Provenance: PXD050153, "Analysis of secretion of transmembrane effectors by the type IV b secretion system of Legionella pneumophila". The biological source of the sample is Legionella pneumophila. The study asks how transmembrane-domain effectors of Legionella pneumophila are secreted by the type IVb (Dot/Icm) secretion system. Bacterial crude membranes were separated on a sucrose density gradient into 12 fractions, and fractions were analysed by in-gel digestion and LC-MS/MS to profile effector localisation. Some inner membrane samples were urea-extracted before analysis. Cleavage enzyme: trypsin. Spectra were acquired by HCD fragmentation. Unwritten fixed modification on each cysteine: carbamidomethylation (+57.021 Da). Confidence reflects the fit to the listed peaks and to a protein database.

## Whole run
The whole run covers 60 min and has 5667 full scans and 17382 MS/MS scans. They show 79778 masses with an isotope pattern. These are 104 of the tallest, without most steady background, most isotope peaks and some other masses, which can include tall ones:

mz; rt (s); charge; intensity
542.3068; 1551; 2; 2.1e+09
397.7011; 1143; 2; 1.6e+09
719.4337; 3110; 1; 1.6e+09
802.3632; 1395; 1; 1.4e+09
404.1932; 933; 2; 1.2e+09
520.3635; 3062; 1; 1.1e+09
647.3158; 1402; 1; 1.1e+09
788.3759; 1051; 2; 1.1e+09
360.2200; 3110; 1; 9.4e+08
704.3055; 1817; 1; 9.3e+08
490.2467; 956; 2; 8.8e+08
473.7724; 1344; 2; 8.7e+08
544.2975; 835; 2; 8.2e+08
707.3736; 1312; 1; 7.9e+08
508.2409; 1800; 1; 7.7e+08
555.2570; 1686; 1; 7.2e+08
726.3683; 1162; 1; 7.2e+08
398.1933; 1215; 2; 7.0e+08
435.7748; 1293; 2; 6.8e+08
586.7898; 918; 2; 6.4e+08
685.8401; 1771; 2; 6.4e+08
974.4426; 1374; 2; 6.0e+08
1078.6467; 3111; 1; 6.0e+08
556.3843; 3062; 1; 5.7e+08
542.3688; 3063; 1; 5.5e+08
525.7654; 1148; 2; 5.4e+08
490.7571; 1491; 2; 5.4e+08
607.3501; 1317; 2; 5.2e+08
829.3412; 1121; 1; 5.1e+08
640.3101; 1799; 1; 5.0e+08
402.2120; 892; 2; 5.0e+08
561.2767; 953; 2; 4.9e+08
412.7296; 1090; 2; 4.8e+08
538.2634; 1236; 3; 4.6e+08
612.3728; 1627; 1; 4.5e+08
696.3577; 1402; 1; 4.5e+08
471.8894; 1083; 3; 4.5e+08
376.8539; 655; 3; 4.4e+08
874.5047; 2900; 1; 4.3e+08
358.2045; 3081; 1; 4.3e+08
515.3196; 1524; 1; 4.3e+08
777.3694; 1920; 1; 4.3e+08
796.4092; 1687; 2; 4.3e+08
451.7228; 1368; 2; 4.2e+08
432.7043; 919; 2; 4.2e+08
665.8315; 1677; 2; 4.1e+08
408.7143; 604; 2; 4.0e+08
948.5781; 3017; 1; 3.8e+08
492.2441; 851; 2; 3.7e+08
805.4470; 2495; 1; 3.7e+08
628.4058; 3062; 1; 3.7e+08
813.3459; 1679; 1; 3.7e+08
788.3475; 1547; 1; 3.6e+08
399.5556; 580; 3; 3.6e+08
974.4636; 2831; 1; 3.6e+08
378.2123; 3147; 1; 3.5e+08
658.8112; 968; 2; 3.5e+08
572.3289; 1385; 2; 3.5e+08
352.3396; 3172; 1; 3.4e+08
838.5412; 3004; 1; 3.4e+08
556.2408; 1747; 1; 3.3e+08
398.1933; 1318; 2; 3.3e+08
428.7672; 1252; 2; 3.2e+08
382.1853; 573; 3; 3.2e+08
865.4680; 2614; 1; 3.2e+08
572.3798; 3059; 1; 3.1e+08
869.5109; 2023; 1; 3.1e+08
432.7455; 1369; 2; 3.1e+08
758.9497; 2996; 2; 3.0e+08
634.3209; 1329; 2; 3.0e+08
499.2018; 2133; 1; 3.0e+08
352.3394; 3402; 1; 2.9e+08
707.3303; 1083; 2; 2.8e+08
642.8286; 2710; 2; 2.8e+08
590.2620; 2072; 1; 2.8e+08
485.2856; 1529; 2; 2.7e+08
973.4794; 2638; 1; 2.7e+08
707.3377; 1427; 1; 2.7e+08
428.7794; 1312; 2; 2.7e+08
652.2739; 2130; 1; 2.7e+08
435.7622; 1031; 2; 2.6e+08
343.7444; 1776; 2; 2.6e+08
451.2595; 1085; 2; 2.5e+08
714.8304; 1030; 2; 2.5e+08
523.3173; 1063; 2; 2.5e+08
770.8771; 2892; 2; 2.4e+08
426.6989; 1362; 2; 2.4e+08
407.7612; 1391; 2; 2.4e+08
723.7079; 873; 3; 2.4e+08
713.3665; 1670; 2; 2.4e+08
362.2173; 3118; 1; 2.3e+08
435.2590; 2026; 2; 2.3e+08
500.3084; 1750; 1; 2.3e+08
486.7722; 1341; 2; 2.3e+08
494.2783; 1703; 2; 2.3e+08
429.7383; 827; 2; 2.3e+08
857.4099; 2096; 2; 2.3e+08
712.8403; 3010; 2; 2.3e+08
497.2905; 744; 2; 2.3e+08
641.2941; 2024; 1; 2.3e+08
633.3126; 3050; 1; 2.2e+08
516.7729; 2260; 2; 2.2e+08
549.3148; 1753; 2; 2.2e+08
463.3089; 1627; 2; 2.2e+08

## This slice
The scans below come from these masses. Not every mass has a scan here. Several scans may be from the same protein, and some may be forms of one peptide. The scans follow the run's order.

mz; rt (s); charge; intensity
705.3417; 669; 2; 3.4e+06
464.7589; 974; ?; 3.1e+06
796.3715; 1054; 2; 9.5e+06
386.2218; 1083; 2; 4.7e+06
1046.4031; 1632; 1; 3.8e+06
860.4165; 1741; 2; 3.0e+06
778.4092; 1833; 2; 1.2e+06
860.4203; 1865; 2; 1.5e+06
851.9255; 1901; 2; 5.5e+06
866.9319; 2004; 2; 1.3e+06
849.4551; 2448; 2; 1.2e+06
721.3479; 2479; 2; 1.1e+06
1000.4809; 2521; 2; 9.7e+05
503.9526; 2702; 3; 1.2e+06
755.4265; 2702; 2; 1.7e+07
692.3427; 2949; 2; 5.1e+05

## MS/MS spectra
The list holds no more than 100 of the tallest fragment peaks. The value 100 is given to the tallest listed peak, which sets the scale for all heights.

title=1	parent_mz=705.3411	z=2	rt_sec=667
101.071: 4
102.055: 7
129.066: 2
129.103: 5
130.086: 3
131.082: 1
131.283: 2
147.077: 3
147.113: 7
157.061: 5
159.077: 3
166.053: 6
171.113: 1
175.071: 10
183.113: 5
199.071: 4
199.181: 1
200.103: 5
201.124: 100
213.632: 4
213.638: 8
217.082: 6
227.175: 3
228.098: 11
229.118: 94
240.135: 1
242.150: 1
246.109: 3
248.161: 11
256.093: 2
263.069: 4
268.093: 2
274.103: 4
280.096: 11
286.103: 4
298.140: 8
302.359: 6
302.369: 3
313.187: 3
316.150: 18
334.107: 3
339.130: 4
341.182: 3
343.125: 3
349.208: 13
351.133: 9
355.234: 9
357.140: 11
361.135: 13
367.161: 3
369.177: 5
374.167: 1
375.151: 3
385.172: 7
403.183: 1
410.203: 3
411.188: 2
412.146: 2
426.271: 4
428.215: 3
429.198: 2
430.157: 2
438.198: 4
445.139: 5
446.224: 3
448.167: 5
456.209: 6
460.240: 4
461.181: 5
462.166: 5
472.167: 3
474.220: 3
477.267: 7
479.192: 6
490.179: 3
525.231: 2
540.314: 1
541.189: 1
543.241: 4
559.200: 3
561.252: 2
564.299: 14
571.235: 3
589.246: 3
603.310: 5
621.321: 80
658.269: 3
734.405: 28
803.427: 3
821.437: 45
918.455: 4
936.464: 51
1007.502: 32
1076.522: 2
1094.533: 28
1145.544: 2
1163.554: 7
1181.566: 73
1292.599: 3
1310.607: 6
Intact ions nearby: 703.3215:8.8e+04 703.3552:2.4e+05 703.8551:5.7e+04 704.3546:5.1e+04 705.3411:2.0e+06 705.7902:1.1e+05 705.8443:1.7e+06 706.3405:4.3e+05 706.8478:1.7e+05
Putative peptide: VESSADSIGSQTTK
Match confidence: confident
Alternatives: none
Protein: MlaE family lipid ABC transporter permease subunit (JBK99_09175, A0AAN5Q109)
Explained peaks: 101.071 = imm. Q, 102.055 = imm. E, 129.103 = y_1-18, 130.086 = y_1-17, 131.082 = internal-SA-28, 147.077 = internal-SS-28, 147.113 = y_1, 157.061 = internal-SS-18, 159.077 = internal-SA, 171.113 = internal-IG, 175.071 = internal-SS, 199.071 = internal-ES-18, 201.124 = a_2, 217.082 = internal-ES, 228.098 = internal-SSA-18, 229.118 = b_2, 246.109 = internal-SSA, 248.161 = y_2, 256.093 = internal-SAD-18, 274.103 = internal-SAD, 298.140 = b_3-18, 316.150 = b_3, 349.208 = y_3, 361.135 = internal-SSAD, 374.167 = internal-GSQT, 375.151 = internal-ESSA, 385.172 = b_4-18, 403.183 = b_4, 446.224 = a_5, 456.209 = b_5-18, 460.240 = y_4-17, 474.220 = b_5, 477.267 = y_4, 561.252 = a_6, 564.299 = y_5, 571.235 = b_6-18, 589.246 = b_6, 603.310 = y_6-18, 621.321 = y_6, 658.269 = b_7-18, 734.405 = y_7, 803.427 = y_8-18, 821.437 = y_8, 918.455 = y_9-18, 936.464 = y_9, 1007.502 = y_10, 1076.522 = y_11-18, 1094.533 = y_11, 1163.554 = y_12-18, 1181.566 = y_12, 1292.599 = y_13-18, 1310.607 = y_13

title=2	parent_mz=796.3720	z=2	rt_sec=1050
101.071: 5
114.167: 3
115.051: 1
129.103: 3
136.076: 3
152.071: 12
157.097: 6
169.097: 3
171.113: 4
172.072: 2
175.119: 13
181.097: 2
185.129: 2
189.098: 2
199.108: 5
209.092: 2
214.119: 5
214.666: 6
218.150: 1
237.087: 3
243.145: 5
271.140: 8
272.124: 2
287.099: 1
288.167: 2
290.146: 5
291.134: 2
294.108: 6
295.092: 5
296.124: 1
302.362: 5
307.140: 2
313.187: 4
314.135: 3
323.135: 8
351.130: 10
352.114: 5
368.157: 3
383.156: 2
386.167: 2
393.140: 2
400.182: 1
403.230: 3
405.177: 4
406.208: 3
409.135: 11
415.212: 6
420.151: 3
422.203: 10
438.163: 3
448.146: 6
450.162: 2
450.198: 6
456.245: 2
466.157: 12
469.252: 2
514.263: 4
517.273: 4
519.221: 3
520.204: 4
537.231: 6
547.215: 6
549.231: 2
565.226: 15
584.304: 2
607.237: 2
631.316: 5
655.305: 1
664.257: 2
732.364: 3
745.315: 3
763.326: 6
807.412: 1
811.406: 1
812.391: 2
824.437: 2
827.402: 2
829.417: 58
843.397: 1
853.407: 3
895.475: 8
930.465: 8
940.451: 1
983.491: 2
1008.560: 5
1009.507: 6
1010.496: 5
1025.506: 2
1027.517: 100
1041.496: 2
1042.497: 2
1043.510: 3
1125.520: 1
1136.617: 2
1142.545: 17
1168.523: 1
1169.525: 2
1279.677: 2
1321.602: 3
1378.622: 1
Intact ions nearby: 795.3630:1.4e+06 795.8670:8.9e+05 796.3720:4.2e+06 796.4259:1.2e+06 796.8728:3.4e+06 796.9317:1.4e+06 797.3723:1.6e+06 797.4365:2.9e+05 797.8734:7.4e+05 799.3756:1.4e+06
Putative peptide: unidentified

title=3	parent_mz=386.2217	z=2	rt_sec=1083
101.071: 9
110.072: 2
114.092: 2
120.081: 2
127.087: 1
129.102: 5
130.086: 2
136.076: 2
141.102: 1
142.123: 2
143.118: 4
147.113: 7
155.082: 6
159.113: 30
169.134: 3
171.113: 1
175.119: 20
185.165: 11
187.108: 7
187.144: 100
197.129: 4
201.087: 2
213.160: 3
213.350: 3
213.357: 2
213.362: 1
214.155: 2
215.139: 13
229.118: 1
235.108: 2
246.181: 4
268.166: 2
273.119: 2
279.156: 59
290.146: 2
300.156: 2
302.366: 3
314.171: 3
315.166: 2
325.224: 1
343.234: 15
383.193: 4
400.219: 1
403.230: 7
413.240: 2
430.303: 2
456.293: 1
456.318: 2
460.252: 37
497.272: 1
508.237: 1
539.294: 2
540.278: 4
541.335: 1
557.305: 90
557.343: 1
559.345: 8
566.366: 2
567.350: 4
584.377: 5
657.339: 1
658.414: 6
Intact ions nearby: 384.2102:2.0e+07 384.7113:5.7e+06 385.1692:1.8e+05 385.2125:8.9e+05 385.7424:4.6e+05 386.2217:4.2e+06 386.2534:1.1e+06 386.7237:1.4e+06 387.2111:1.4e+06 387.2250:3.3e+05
Putative peptide: TLPGIDR
Match confidence: probable
Alternatives: none
Explained peaks: 127.087 = internal-PG-28, 143.118 = internal-GI-28, 155.082 = internal-PG, 171.113 = internal-GI, 175.119 = y_1, 187.144 = a_2, 197.129 = b_2-18, 215.139 = b_2, 229.118 = internal-ID, 268.166 = internal-LPG, 273.119 = y_2-17, 279.156 = y_5(2+), 290.146 = y_2, 383.193 = internal-PGID, 403.230 = y_3, 460.252 = y_4, 539.294 = y_5-18, 540.278 = y_5-17, 557.305 = y_5

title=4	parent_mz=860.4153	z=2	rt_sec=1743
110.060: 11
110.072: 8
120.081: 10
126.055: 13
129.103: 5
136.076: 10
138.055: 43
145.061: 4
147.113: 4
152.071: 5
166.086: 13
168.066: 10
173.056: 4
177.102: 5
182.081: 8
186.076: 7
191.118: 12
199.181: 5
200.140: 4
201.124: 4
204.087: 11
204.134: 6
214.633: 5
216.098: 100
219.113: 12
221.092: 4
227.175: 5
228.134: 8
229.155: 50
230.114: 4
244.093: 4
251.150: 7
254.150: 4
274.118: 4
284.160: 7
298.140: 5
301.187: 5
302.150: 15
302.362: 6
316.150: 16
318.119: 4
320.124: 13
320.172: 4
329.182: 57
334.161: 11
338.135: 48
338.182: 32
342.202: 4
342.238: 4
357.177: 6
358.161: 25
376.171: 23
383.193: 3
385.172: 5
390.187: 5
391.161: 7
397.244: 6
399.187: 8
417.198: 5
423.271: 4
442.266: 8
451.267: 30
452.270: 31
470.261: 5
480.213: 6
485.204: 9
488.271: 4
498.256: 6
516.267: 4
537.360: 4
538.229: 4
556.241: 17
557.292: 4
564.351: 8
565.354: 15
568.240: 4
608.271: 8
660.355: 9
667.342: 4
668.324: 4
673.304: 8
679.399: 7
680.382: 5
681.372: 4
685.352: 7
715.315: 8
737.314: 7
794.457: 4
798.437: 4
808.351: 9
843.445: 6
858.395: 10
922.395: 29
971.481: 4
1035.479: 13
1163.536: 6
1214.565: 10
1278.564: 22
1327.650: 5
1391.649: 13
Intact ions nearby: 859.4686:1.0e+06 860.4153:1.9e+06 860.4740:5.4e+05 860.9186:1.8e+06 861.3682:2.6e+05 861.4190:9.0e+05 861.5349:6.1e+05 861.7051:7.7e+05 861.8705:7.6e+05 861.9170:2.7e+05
Putative peptide: TNIIDQINAEQM[+15.9949]Q[+0.9840]GK
Match confidence: probable
Alternatives: none
Protein: Large ribosomal subunit protein bL19 (rplS, Q5ZYH7)
Explained peaks: 129.103 = y_1-18, 147.113 = y_1, 204.134 = y_2, 216.098 = b_2, 301.187 = a_3, 316.150 = y_3-17, 329.182 = b_3, 342.202 = internal-IID, 357.177 = internal-IDQ, 442.266 = b_4, 470.261 = internal-IIDQ, 480.213 = y_4, 557.292 = b_5, 608.271 = y_5, 667.342 = b_6-18, 668.324 = b_6-17, 685.352 = b_6, 737.314 = y_6, 798.437 = b_7, 808.351 = y_7, 858.395 = y_8-64, 922.395 = y_8, 971.481 = y_9-64, 1035.479 = y_9, 1163.536 = y_10, 1214.565 = y_11-64, 1278.564 = y_11, 1327.650 = y_12-64, 1391.649 = y_12

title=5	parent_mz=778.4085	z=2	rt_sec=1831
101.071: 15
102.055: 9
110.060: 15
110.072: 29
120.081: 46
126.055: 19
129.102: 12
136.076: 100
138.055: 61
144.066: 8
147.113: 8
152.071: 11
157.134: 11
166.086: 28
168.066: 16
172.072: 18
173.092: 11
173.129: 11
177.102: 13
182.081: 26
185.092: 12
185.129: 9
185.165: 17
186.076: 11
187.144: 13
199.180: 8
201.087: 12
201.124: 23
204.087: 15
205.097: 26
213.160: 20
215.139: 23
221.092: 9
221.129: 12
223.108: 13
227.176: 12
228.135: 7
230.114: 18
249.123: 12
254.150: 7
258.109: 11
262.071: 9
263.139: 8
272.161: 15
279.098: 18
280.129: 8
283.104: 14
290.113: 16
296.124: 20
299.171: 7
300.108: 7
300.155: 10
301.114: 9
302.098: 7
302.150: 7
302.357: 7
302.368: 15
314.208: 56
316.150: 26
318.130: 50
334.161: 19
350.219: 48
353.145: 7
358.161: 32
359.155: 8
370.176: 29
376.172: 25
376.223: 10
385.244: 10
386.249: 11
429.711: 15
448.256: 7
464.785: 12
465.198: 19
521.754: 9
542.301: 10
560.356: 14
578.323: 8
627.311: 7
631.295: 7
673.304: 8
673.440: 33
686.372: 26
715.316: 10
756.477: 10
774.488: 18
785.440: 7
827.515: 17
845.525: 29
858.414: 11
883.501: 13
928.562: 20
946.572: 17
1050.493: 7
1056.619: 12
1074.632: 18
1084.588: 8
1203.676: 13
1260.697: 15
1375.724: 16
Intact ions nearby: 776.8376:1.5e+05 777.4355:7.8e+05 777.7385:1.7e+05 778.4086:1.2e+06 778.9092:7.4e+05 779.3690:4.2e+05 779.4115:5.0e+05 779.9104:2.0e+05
Putative peptide: none found

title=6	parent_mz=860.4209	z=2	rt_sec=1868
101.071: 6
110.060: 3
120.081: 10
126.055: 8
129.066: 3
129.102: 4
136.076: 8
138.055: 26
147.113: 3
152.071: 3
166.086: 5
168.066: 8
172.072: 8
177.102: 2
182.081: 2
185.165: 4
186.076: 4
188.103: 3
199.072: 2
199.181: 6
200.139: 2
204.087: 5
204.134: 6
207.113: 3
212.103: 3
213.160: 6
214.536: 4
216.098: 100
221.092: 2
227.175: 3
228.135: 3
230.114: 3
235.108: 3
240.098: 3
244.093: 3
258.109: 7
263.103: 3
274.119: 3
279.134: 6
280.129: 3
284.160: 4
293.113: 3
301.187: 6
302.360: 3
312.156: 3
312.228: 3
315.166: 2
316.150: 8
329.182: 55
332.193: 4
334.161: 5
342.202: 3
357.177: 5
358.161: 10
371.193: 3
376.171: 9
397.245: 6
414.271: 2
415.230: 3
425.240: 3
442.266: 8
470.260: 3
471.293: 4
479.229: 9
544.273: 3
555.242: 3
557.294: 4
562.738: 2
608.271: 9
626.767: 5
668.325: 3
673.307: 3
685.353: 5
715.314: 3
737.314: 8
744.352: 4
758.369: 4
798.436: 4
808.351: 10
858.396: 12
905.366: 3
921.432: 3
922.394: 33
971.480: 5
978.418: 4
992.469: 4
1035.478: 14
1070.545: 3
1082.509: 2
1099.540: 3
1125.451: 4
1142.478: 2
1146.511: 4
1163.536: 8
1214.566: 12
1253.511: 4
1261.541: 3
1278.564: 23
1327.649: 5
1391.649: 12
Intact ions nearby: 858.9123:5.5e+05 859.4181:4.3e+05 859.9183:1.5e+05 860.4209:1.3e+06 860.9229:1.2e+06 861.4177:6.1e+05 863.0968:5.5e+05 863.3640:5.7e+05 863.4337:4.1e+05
Same precursor as scan 4, but 2 min later. A modification may sit on another residue here, which would move the fragments between the two sites. Recurring here: that scan's y_5, y_6, y_7, y_8, y_9, y_10, y_11 and y_12.
Putative peptide: TNIIDQINAEQ[+0.9840]M[+15.9949]QGK
Match confidence: probable
Alternatives: none
Protein: Large ribosomal subunit protein bL19 (rplS, Q5ZYH7)
Explained peaks: 101.071 = imm. Q, 129.102 = y_1-18, 147.113 = y_1, 188.103 = a_2, 199.072 = b_2-17, 199.181 = internal-II-28, 200.139 = internal-NI-28, 204.134 = y_2, 216.098 = b_2, 227.175 = internal-II, 228.135 = internal-NI, 244.093 = internal-DQ, 301.187 = a_3, 312.156 = b_3-17, 315.166 = y_3-17, 329.182 = b_3, 332.193 = y_3, 342.202 = internal-IID, 357.177 = internal-IDQ, 414.271 = a_4, 415.230 = y_4-64, 425.240 = b_4-17, 442.266 = b_4, 470.260 = internal-IIDQ, 479.229 = y_4, 544.273 = y_5-64, 557.294 = b_5, 608.271 = y_5, 668.325 = b_6-17, 685.353 = b_6, 737.314 = y_6, 744.352 = y_13-17(2+), 798.436 = b_7, 808.351 = y_7, 858.396 = y_8-64, 905.366 = y_8-17, 922.394 = y_8, 971.480 = y_9-64, 1035.478 = y_9, 1099.540 = y_10-64, 1146.511 = y_10-17, 1163.536 = y_10, 1214.566 = y_11-64, 1261.541 = y_11-17, 1278.564 = y_11, 1327.649 = y_12-64, 1391.649 = y_12

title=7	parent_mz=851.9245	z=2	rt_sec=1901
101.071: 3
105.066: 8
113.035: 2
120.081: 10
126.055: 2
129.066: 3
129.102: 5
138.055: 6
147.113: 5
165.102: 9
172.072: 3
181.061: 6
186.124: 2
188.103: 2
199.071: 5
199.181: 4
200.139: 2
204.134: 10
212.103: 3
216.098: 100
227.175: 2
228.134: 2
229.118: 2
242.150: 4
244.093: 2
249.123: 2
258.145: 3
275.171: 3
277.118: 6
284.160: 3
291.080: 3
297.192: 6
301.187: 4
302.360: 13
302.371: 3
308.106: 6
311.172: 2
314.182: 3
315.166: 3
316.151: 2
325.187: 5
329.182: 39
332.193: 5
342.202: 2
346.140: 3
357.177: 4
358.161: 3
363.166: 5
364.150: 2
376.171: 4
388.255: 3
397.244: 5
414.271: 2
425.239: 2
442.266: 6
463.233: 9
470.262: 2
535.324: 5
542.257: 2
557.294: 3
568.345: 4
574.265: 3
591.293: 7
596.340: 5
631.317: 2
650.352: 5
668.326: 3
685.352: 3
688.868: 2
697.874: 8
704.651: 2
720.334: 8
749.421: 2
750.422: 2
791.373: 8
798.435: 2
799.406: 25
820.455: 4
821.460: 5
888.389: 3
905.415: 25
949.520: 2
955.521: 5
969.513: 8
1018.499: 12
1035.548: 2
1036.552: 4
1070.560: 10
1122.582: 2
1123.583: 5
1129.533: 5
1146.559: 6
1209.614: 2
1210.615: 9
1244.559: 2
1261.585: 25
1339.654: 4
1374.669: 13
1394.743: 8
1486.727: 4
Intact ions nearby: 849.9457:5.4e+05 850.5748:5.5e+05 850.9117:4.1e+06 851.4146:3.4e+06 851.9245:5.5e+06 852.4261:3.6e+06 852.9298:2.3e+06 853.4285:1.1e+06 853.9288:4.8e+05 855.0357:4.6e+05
Against scan 4, this peptide measures about 16.98 Da lighter. Shared peaks include that scan's b_2, b_3, b_4, b_5, b_6, b_7, y_1 and y_2. Shifted by that mass: scan 4's y_4 to 463.233, y_5 to 591.293, y_6 to 720.334, y_7 to 791.373, y_8 to 905.415.
Putative peptide: TNIIDQINAEQMQGK
Match confidence: confident
Alternatives: none
Protein: Large ribosomal subunit protein bL19 (rplS, Q5ZYH7)
Explained peaks: 101.071 = imm. Q, 129.102 = y_1-18, 147.113 = y_1, 186.124 = y_2-18, 188.103 = a_2, 199.071 = b_2-17, 199.181 = internal-II-28, 200.139 = internal-NI-28, 204.134 = y_2, 216.098 = b_2, 227.175 = internal-II, 228.134 = internal-NI, 229.118 = internal-ID, 242.150 = internal-QI, 244.093 = internal-DQ, 301.187 = a_3, 311.172 = b_3-18, 314.182 = y_3-18, 315.166 = y_3-17, 329.182 = b_3, 332.193 = y_3, 342.202 = internal-IID, 357.177 = internal-IDQ, 414.271 = a_4, 425.239 = b_4-17, 442.266 = b_4, 463.233 = y_4, 470.262 = internal-IIDQ, 557.294 = b_5, 574.265 = y_5-17, 591.293 = y_5, 668.326 = b_6-17, 685.352 = b_6, 720.334 = y_6, 791.373 = y_7, 798.435 = b_7, 888.389 = y_8-17, 905.415 = y_8, 1018.499 = y_9, 1129.533 = y_10-17, 1146.559 = y_10, 1244.559 = y_11-17, 1261.585 = y_11, 1374.669 = y_12
Another precursor seems to contribute: FCPGGITGLPAGVNEGR (2+), giving 308.106 = b_2, 631.317 = y_6, 799.406 = y_8, 969.513 = y_10, 1070.560 = y_11, 1394.743 = y_15

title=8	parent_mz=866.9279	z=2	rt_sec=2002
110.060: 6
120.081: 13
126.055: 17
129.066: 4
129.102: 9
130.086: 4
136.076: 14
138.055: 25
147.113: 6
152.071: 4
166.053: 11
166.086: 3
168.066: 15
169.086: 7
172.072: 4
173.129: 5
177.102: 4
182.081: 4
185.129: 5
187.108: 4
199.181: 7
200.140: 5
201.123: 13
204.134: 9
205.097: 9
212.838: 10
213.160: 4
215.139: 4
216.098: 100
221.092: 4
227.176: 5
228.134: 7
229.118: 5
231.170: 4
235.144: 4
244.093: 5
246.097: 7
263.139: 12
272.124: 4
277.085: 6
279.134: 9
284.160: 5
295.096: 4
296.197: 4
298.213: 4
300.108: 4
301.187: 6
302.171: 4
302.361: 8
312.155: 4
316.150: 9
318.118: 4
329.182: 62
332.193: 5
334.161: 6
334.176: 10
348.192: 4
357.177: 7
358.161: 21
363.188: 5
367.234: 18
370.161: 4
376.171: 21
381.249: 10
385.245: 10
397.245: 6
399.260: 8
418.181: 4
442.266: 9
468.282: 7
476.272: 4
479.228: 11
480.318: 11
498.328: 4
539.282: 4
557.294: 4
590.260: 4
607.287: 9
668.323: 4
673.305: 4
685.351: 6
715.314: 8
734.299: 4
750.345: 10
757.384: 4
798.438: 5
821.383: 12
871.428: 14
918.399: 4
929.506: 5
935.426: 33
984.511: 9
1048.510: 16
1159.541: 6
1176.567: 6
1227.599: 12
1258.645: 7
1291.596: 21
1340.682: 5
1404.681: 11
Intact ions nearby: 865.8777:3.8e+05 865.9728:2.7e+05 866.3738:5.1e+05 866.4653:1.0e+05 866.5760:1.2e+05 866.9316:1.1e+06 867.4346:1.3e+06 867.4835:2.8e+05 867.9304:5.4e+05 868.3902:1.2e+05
Against scan 6, the neutral mass is about 13.01 Da heavier. The peaks in common include scan 6's b_4, b_5, b_6, b_7, y_1, y_2, y_3 and y_4. Shifted by that mass: that scan's y_6 to 750.345, y_7 to 821.383, y_8 to 935.426, y_9 to 1048.510, y_10 to 1176.567.
Putative peptide: TNIIDQINAE[+14.0157]QM[+15.9949]QGK
Match confidence: probable
Alternatives: none
Protein: Large ribosomal subunit protein bL19 (rplS, Q5ZYH7)
Explained peaks: 129.102 = y_1-18, 130.086 = y_1-17, 147.113 = y_1, 187.108 = y_2-17, 199.181 = internal-II-28, 200.140 = internal-NI-28, 201.123 = internal-ID-28, 204.134 = y_2, 216.098 = b_2, 227.176 = internal-II, 228.134 = internal-NI, 229.118 = internal-ID, 244.093 = internal-DQ, 272.124 = internal-E[+14.0157]Q, 301.187 = a_3, 312.155 = b_3-17, 329.182 = b_3, 332.193 = y_3, 357.177 = internal-IDQ, 442.266 = b_4, 479.228 = y_4, 539.282 = b_5-18, 557.294 = b_5, 590.260 = y_5-17, 607.287 = y_5, 668.323 = b_6-17, 685.351 = b_6, 750.345 = y_6, 757.384 = y_7-64, 798.438 = b_7, 821.383 = y_7, 871.428 = y_8-64, 918.399 = y_8-17, 935.426 = y_8, 984.511 = y_9-64, 1048.510 = y_9, 1159.541 = y_10-17, 1176.567 = y_10, 1227.599 = y_11-64, 1291.596 = y_11, 1340.682 = y_12-64, 1404.681 = y_12

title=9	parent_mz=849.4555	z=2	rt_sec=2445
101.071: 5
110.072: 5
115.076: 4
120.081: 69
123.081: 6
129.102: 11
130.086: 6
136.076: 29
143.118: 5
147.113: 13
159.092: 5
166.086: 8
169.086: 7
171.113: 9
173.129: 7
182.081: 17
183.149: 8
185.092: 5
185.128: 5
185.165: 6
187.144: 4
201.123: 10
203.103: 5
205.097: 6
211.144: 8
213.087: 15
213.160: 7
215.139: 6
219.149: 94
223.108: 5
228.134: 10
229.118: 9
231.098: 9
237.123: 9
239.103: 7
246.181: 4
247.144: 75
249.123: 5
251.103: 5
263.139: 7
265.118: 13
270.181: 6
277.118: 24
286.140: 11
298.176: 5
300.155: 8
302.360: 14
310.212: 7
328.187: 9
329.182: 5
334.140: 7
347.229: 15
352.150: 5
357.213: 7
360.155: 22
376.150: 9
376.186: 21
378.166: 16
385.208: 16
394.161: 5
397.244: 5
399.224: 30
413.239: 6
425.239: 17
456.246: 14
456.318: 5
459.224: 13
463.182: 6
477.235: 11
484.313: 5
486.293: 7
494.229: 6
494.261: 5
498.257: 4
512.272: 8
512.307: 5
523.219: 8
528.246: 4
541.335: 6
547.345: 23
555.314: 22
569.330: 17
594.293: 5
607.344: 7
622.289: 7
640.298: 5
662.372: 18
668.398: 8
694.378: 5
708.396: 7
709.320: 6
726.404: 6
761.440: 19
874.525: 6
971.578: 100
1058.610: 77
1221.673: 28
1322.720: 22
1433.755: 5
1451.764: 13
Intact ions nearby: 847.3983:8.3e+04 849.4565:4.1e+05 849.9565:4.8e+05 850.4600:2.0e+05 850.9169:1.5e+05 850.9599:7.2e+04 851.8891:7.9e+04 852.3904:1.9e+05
Putative peptide: VFQ[+0.9840]TYSPIVDSITVK
Match confidence: confident
Alternatives: none
Protein: Large ribosomal subunit protein bL19 (rplS, Q5ZYH7)
Explained peaks: 120.081 = imm. F, 129.102 = y_1-18, 130.086 = y_1-17, 136.076 = imm. Y, 147.113 = y_1, 173.129 = internal-SI-28, 183.149 = internal-PI-28, 185.092 = internal-SP, 185.165 = internal-IV-28, 187.144 = internal-IT-28, 201.123 = internal-SI, 203.103 = internal-Q[+0.9840]T-28, 211.144 = internal-PI, 213.087 = internal-Q[+0.9840]T-18, 213.160 = internal-IV, 215.139 = internal-IT, 219.149 = a_2, 223.108 = internal-YS-28, 231.098 = internal-Q[+0.9840]T, 237.123 = internal-TY-28, 246.181 = y_2, 247.144 = b_2, 249.123 = internal-FQ[+0.9840]-28, 251.103 = internal-YS, 265.118 = internal-TY, 277.118 = internal-FQ[+0.9840], 298.176 = internal-SPI, 310.212 = internal-PIV, 328.187 = internal-IVD, 334.140 = internal-TYS-18, 347.229 = y_3, 352.150 = internal-TYS, 360.155 = internal-FQ[+0.9840]T-18, 376.150 = internal-Q[+0.9840]TY-18, 376.186 = b_3, 378.166 = internal-FQ[+0.9840]T, 394.161 = internal-Q[+0.9840]TY, 397.244 = internal-SPIV, 425.239 = internal-PIVD, 459.224 = b_4-18, 477.235 = b_4, 486.293 = y_9(2+), 512.272 = internal-PIVDS, 547.345 = y_5, 622.289 = b_5-18, 640.298 = b_5, 662.372 = y_6, 709.320 = b_6-18, 761.440 = y_7, 874.525 = y_8, 971.578 = y_9, 1058.610 = y_10, 1221.673 = y_11, 1322.720 = y_12, 1433.755 = y_13-18, 1451.764 = y_13

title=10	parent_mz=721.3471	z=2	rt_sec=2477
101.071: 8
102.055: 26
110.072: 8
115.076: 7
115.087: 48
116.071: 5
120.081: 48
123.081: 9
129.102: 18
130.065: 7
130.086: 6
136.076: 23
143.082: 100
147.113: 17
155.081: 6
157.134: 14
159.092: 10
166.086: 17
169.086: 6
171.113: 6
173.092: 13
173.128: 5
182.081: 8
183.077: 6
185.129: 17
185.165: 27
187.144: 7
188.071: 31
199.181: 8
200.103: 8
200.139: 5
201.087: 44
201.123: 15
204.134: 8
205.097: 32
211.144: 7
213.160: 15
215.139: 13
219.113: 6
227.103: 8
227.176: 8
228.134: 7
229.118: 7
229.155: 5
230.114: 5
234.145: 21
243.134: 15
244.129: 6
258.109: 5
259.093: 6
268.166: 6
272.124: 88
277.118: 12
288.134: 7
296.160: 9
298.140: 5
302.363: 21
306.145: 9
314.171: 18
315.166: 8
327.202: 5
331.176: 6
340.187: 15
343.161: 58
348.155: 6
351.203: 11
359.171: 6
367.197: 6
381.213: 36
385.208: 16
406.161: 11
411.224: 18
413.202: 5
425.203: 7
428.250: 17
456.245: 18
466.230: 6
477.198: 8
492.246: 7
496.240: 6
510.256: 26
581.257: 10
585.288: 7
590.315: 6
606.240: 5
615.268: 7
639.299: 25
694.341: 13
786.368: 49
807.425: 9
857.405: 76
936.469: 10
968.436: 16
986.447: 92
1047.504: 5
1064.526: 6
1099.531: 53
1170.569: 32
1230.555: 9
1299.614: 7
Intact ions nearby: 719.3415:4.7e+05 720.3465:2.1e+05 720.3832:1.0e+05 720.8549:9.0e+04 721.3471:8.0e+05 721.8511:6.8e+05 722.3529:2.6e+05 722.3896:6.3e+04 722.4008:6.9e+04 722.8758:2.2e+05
Putative peptide: AAEALEAFEEFSK
Match confidence: confident
Alternatives: none
Protein: Carboxymuconolactone decarboxylase family protein (JBJ86_08920, A0A130ZZ98)
Explained peaks: 102.055 = imm. E, 115.087 = a_2, 120.081 = imm. F, 129.102 = y_1-18, 130.086 = y_1-17, 143.082 = b_2, 147.113 = y_1, 157.134 = internal-AL-28, 173.092 = internal-AE-28, 183.077 = internal-AE-18, 185.129 = internal-AL, 201.087 = internal-AE, 215.139 = internal-LE-28, 219.113 = internal-AF, 234.145 = y_2, 243.134 = internal-LE, 244.129 = a_3, 259.093 = internal-EE, 272.124 = b_3, 277.118 = internal-FE, 296.160 = internal-EAL-18, 314.171 = internal-EAL, 315.166 = a_4, 343.161 = b_4, 348.155 = internal-EAF, 381.213 = y_3, 385.208 = internal-AEAL, 406.161 = internal-FEE, 428.250 = a_5, 456.245 = b_5, 477.198 = internal-EAFE, 492.246 = y_4-18, 510.256 = y_4, 585.288 = b_6, 639.299 = y_5, 786.368 = y_6, 857.405 = y_7, 968.436 = y_8-18, 986.447 = y_8, 1099.531 = y_9, 1170.569 = y_10, 1299.614 = y_11

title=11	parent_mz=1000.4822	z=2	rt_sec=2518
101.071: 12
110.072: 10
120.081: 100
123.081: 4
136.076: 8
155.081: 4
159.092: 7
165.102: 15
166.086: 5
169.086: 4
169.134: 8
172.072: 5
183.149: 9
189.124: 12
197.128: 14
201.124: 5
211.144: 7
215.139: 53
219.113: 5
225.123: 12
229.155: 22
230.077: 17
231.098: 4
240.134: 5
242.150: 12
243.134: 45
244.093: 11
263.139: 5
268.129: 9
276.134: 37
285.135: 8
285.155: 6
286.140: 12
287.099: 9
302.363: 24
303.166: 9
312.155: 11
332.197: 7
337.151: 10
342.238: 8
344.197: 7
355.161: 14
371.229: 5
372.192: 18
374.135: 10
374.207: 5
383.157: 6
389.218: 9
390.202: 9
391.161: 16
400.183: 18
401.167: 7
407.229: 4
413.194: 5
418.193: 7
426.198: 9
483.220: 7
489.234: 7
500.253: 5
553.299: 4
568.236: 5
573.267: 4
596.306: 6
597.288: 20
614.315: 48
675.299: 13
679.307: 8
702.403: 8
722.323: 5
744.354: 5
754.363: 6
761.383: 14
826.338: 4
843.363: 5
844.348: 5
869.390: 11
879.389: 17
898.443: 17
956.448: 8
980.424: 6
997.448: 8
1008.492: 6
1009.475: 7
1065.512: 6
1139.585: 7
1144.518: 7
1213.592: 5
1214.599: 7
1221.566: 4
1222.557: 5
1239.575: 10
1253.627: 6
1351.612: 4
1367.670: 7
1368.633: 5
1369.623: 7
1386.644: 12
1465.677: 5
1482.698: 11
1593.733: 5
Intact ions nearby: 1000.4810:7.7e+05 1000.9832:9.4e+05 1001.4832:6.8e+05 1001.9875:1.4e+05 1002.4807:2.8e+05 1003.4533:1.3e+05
Putative peptide: ELFQDNNLQHFPVDNGL
Match confidence: confident
Alternatives: none
Protein: Sel-1 protein (JBK99_10110, A0A128KVS3)
Explained peaks: 101.071 = imm. Q, 110.072 = imm. H, 120.081 = imm. F, 169.134 = internal-PV-28, 172.072 = internal-NG, 189.124 = y_2, 197.128 = internal-PV, 215.139 = a_2, 225.123 = b_2-18, 230.077 = internal-DN, 242.150 = internal-LQ, 243.134 = b_2, 244.093 = internal-QD, 276.134 = internal-FQ, 285.135 = internal-HF, 285.155 = y_3-18, 286.140 = y_3-17, 287.099 = internal-DNG, 303.166 = y_3, 312.155 = internal-PVD, 344.197 = internal-FPV, 372.192 = b_3-18, 389.218 = internal-LFQ, 390.202 = b_3, 391.161 = internal-FQD, 400.183 = y_4-18, 401.167 = y_4-17, 413.194 = internal-QHF, 418.193 = y_4, 426.198 = internal-PVDN, 483.220 = internal-PVDNG, 500.253 = b_4-18, 596.306 = y_6-18, 597.288 = y_6-17, 614.315 = y_6, 744.354 = y_7-17, 761.383 = y_7, 843.363 = b_7-18, 844.348 = b_7-17, 898.443 = y_8, 956.448 = b_8-18, 1008.492 = y_9-18, 1009.475 = y_9-17, 1139.585 = y_10, 1221.566 = b_10-18, 1222.557 = b_10-17, 1239.575 = b_10, 1253.627 = y_11, 1367.670 = y_12, 1368.633 = b_11-18, 1369.623 = b_11-17, 1386.644 = b_11, 1465.677 = b_12-18, 1482.698 = y_13, 1593.733 = y_14-17

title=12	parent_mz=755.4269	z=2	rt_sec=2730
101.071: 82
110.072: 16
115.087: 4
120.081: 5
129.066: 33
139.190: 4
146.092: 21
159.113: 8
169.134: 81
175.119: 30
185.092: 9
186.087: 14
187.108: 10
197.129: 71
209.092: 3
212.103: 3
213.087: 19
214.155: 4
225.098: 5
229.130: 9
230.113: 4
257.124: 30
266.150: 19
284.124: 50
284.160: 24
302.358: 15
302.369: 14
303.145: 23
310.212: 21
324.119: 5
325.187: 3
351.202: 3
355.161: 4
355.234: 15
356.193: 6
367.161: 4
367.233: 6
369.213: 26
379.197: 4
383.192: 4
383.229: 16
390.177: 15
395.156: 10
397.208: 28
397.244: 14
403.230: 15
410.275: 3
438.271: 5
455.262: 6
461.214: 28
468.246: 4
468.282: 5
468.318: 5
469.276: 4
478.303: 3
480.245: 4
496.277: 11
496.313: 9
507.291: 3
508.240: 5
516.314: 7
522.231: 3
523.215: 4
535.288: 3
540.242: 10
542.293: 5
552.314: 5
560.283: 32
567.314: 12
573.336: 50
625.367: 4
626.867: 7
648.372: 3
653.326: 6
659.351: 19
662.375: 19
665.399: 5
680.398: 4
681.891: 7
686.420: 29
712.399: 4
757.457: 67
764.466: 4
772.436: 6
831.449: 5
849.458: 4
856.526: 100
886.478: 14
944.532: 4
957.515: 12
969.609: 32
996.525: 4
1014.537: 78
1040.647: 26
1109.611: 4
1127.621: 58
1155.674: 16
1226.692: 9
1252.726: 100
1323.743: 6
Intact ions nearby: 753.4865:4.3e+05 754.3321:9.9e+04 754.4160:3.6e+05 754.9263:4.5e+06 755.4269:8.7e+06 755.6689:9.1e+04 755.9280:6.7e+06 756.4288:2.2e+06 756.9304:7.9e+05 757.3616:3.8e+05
Putative peptide: AGQPDAIVALGILDR via the M+1 peak
Match confidence: confident
Alternatives: none
Protein: Sel-1 protein (JBK99_10110, A0A128KVS3)
Explained peaks: 101.071 = a_2, 129.066 = b_2, 175.119 = y_1, 229.130 = a_3, 257.124 = b_3, 284.124 = internal-PDA, 355.234 = internal-AIVA, 397.208 = internal-PDAI, 403.230 = y_3, 496.277 = internal-PDAIV, 516.314 = y_4, 522.231 = b_6-18, 523.215 = b_6-17, 540.242 = b_6, 567.314 = internal-PDAIVA, 573.336 = y_5, 626.867 = y_12(2+), 653.326 = b_7, 681.891 = y_13-18(2+), 686.420 = y_6, 757.457 = y_7, 856.526 = y_8, 969.609 = y_9, 1040.647 = y_10, 1155.674 = y_11, 1252.726 = y_12

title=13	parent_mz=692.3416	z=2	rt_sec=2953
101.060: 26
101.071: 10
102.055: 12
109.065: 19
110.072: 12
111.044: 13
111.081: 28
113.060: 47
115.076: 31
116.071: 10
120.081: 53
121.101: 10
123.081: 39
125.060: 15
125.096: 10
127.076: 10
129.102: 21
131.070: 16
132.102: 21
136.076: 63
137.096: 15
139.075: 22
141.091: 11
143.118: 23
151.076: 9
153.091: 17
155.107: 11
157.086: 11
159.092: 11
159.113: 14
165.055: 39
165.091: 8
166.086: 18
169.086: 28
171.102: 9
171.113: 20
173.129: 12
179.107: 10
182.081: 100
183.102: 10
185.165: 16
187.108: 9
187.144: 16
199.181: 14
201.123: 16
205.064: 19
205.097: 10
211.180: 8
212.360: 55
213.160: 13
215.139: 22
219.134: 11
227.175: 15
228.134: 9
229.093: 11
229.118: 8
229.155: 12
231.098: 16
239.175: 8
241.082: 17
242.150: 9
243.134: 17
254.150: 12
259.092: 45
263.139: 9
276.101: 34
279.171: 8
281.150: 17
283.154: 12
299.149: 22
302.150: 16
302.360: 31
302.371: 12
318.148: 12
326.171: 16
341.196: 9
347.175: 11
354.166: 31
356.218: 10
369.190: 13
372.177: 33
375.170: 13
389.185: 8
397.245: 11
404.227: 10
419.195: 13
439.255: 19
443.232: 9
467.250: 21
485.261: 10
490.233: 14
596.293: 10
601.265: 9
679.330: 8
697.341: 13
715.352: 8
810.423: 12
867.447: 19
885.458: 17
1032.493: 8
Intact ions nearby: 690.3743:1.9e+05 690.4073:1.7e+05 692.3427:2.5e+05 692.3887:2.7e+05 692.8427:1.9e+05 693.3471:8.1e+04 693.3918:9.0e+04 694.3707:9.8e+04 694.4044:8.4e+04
Putative peptide: EELLETLGM[+15.9949]AVY
Match confidence: confident
Alternatives: none
Protein: Carboxymuconolactone decarboxylase family protein (JBJ86_08920, A0A130ZZ98)
Explained peaks: 102.055 = a_1, 136.076 = imm. Y, 182.081 = y_1, 231.098 = a_2, 241.082 = b_2-18, 259.092 = b_2, 263.139 = y_2-18, 276.101 = internal-GM[+15.9949]A, 281.150 = y_2, 318.148 = internal-LGM[+15.9949], 354.166 = b_3-18, 356.218 = internal-ELL, 372.177 = b_3, 375.170 = internal-GM[+15.9949]AV, 389.185 = internal-LGM[+15.9949]A, 419.195 = internal-TLGM[+15.9949], 467.250 = b_4-18, 485.261 = b_4, 596.293 = b_5-18, 697.341 = b_6-18, 715.352 = b_6, 810.423 = b_7-18, 867.447 = b_8-18, 885.458 = b_8, 1032.493 = b_9

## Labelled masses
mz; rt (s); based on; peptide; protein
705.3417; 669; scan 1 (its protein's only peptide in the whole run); VESSADSIGSQTTK; MlaE family lipid ABC transporter permease subunit (A0AAN5Q109) (rests on one peptide)
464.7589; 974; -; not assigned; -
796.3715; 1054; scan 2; not assigned; -
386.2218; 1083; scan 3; TLPGIDR; -
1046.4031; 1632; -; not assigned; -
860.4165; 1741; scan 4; TNIIDQINAEQM[+15.9949]Q[+0.9840]GK; rplS
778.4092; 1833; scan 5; not assigned; -
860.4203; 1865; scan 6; TNIIDQINAEQ[+0.9840]M[+15.9949]QGK; rplS
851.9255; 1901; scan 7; TNIIDQINAEQMQGK; rplS
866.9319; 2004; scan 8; TNIIDQINAE[+14.0157]QM[+15.9949]QGK; rplS
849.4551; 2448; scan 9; VFQ[+0.9840]TYSPIVDSITVK; rplS
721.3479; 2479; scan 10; AAEALEAFEEFSK; Carboxymuconolactone decarboxylase family protein (A0A130ZZ98)
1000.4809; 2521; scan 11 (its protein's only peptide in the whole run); ELFQDNNLQHFPVDNGL; Sel-1 protein (A0A128KVS3) (rests on one peptide)
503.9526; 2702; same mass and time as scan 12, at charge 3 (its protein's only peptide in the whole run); AGQPDAIVALGILDR via the M+1 peak; Sel-1 protein (A0A128KVS3) (rests on one peptide)
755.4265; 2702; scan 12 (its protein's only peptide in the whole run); AGQPDAIVALGILDR via the M+1 peak; Sel-1 protein (A0A128KVS3) (rests on one peptide)
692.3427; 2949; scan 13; EELLETLGM[+15.9949]AVY; Carboxymuconolactone decarboxylase family protein (A0A130ZZ98)

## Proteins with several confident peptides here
- Scans 4, 6, 7, 8 and 9: 2 peptides of Large ribosomal subunit protein bL19 (rplS, Q5ZYH7). These scans cover residues 2-16 and 74-88 of its 121 residues.
- Scans 10 and 13: 2 peptides of Carboxymuconolactone decarboxylase family protein (JBJ86_08920, A0A130ZZ98). These scans cover residues 80-91 and 101-113 of its 113 residues.
- Scans 11 and 12: 2 peptides of Sel-1 protein (JBK99_10110, A0A128KVS3). These scans cover residues 88-102 and 109-125 of its 125 residues.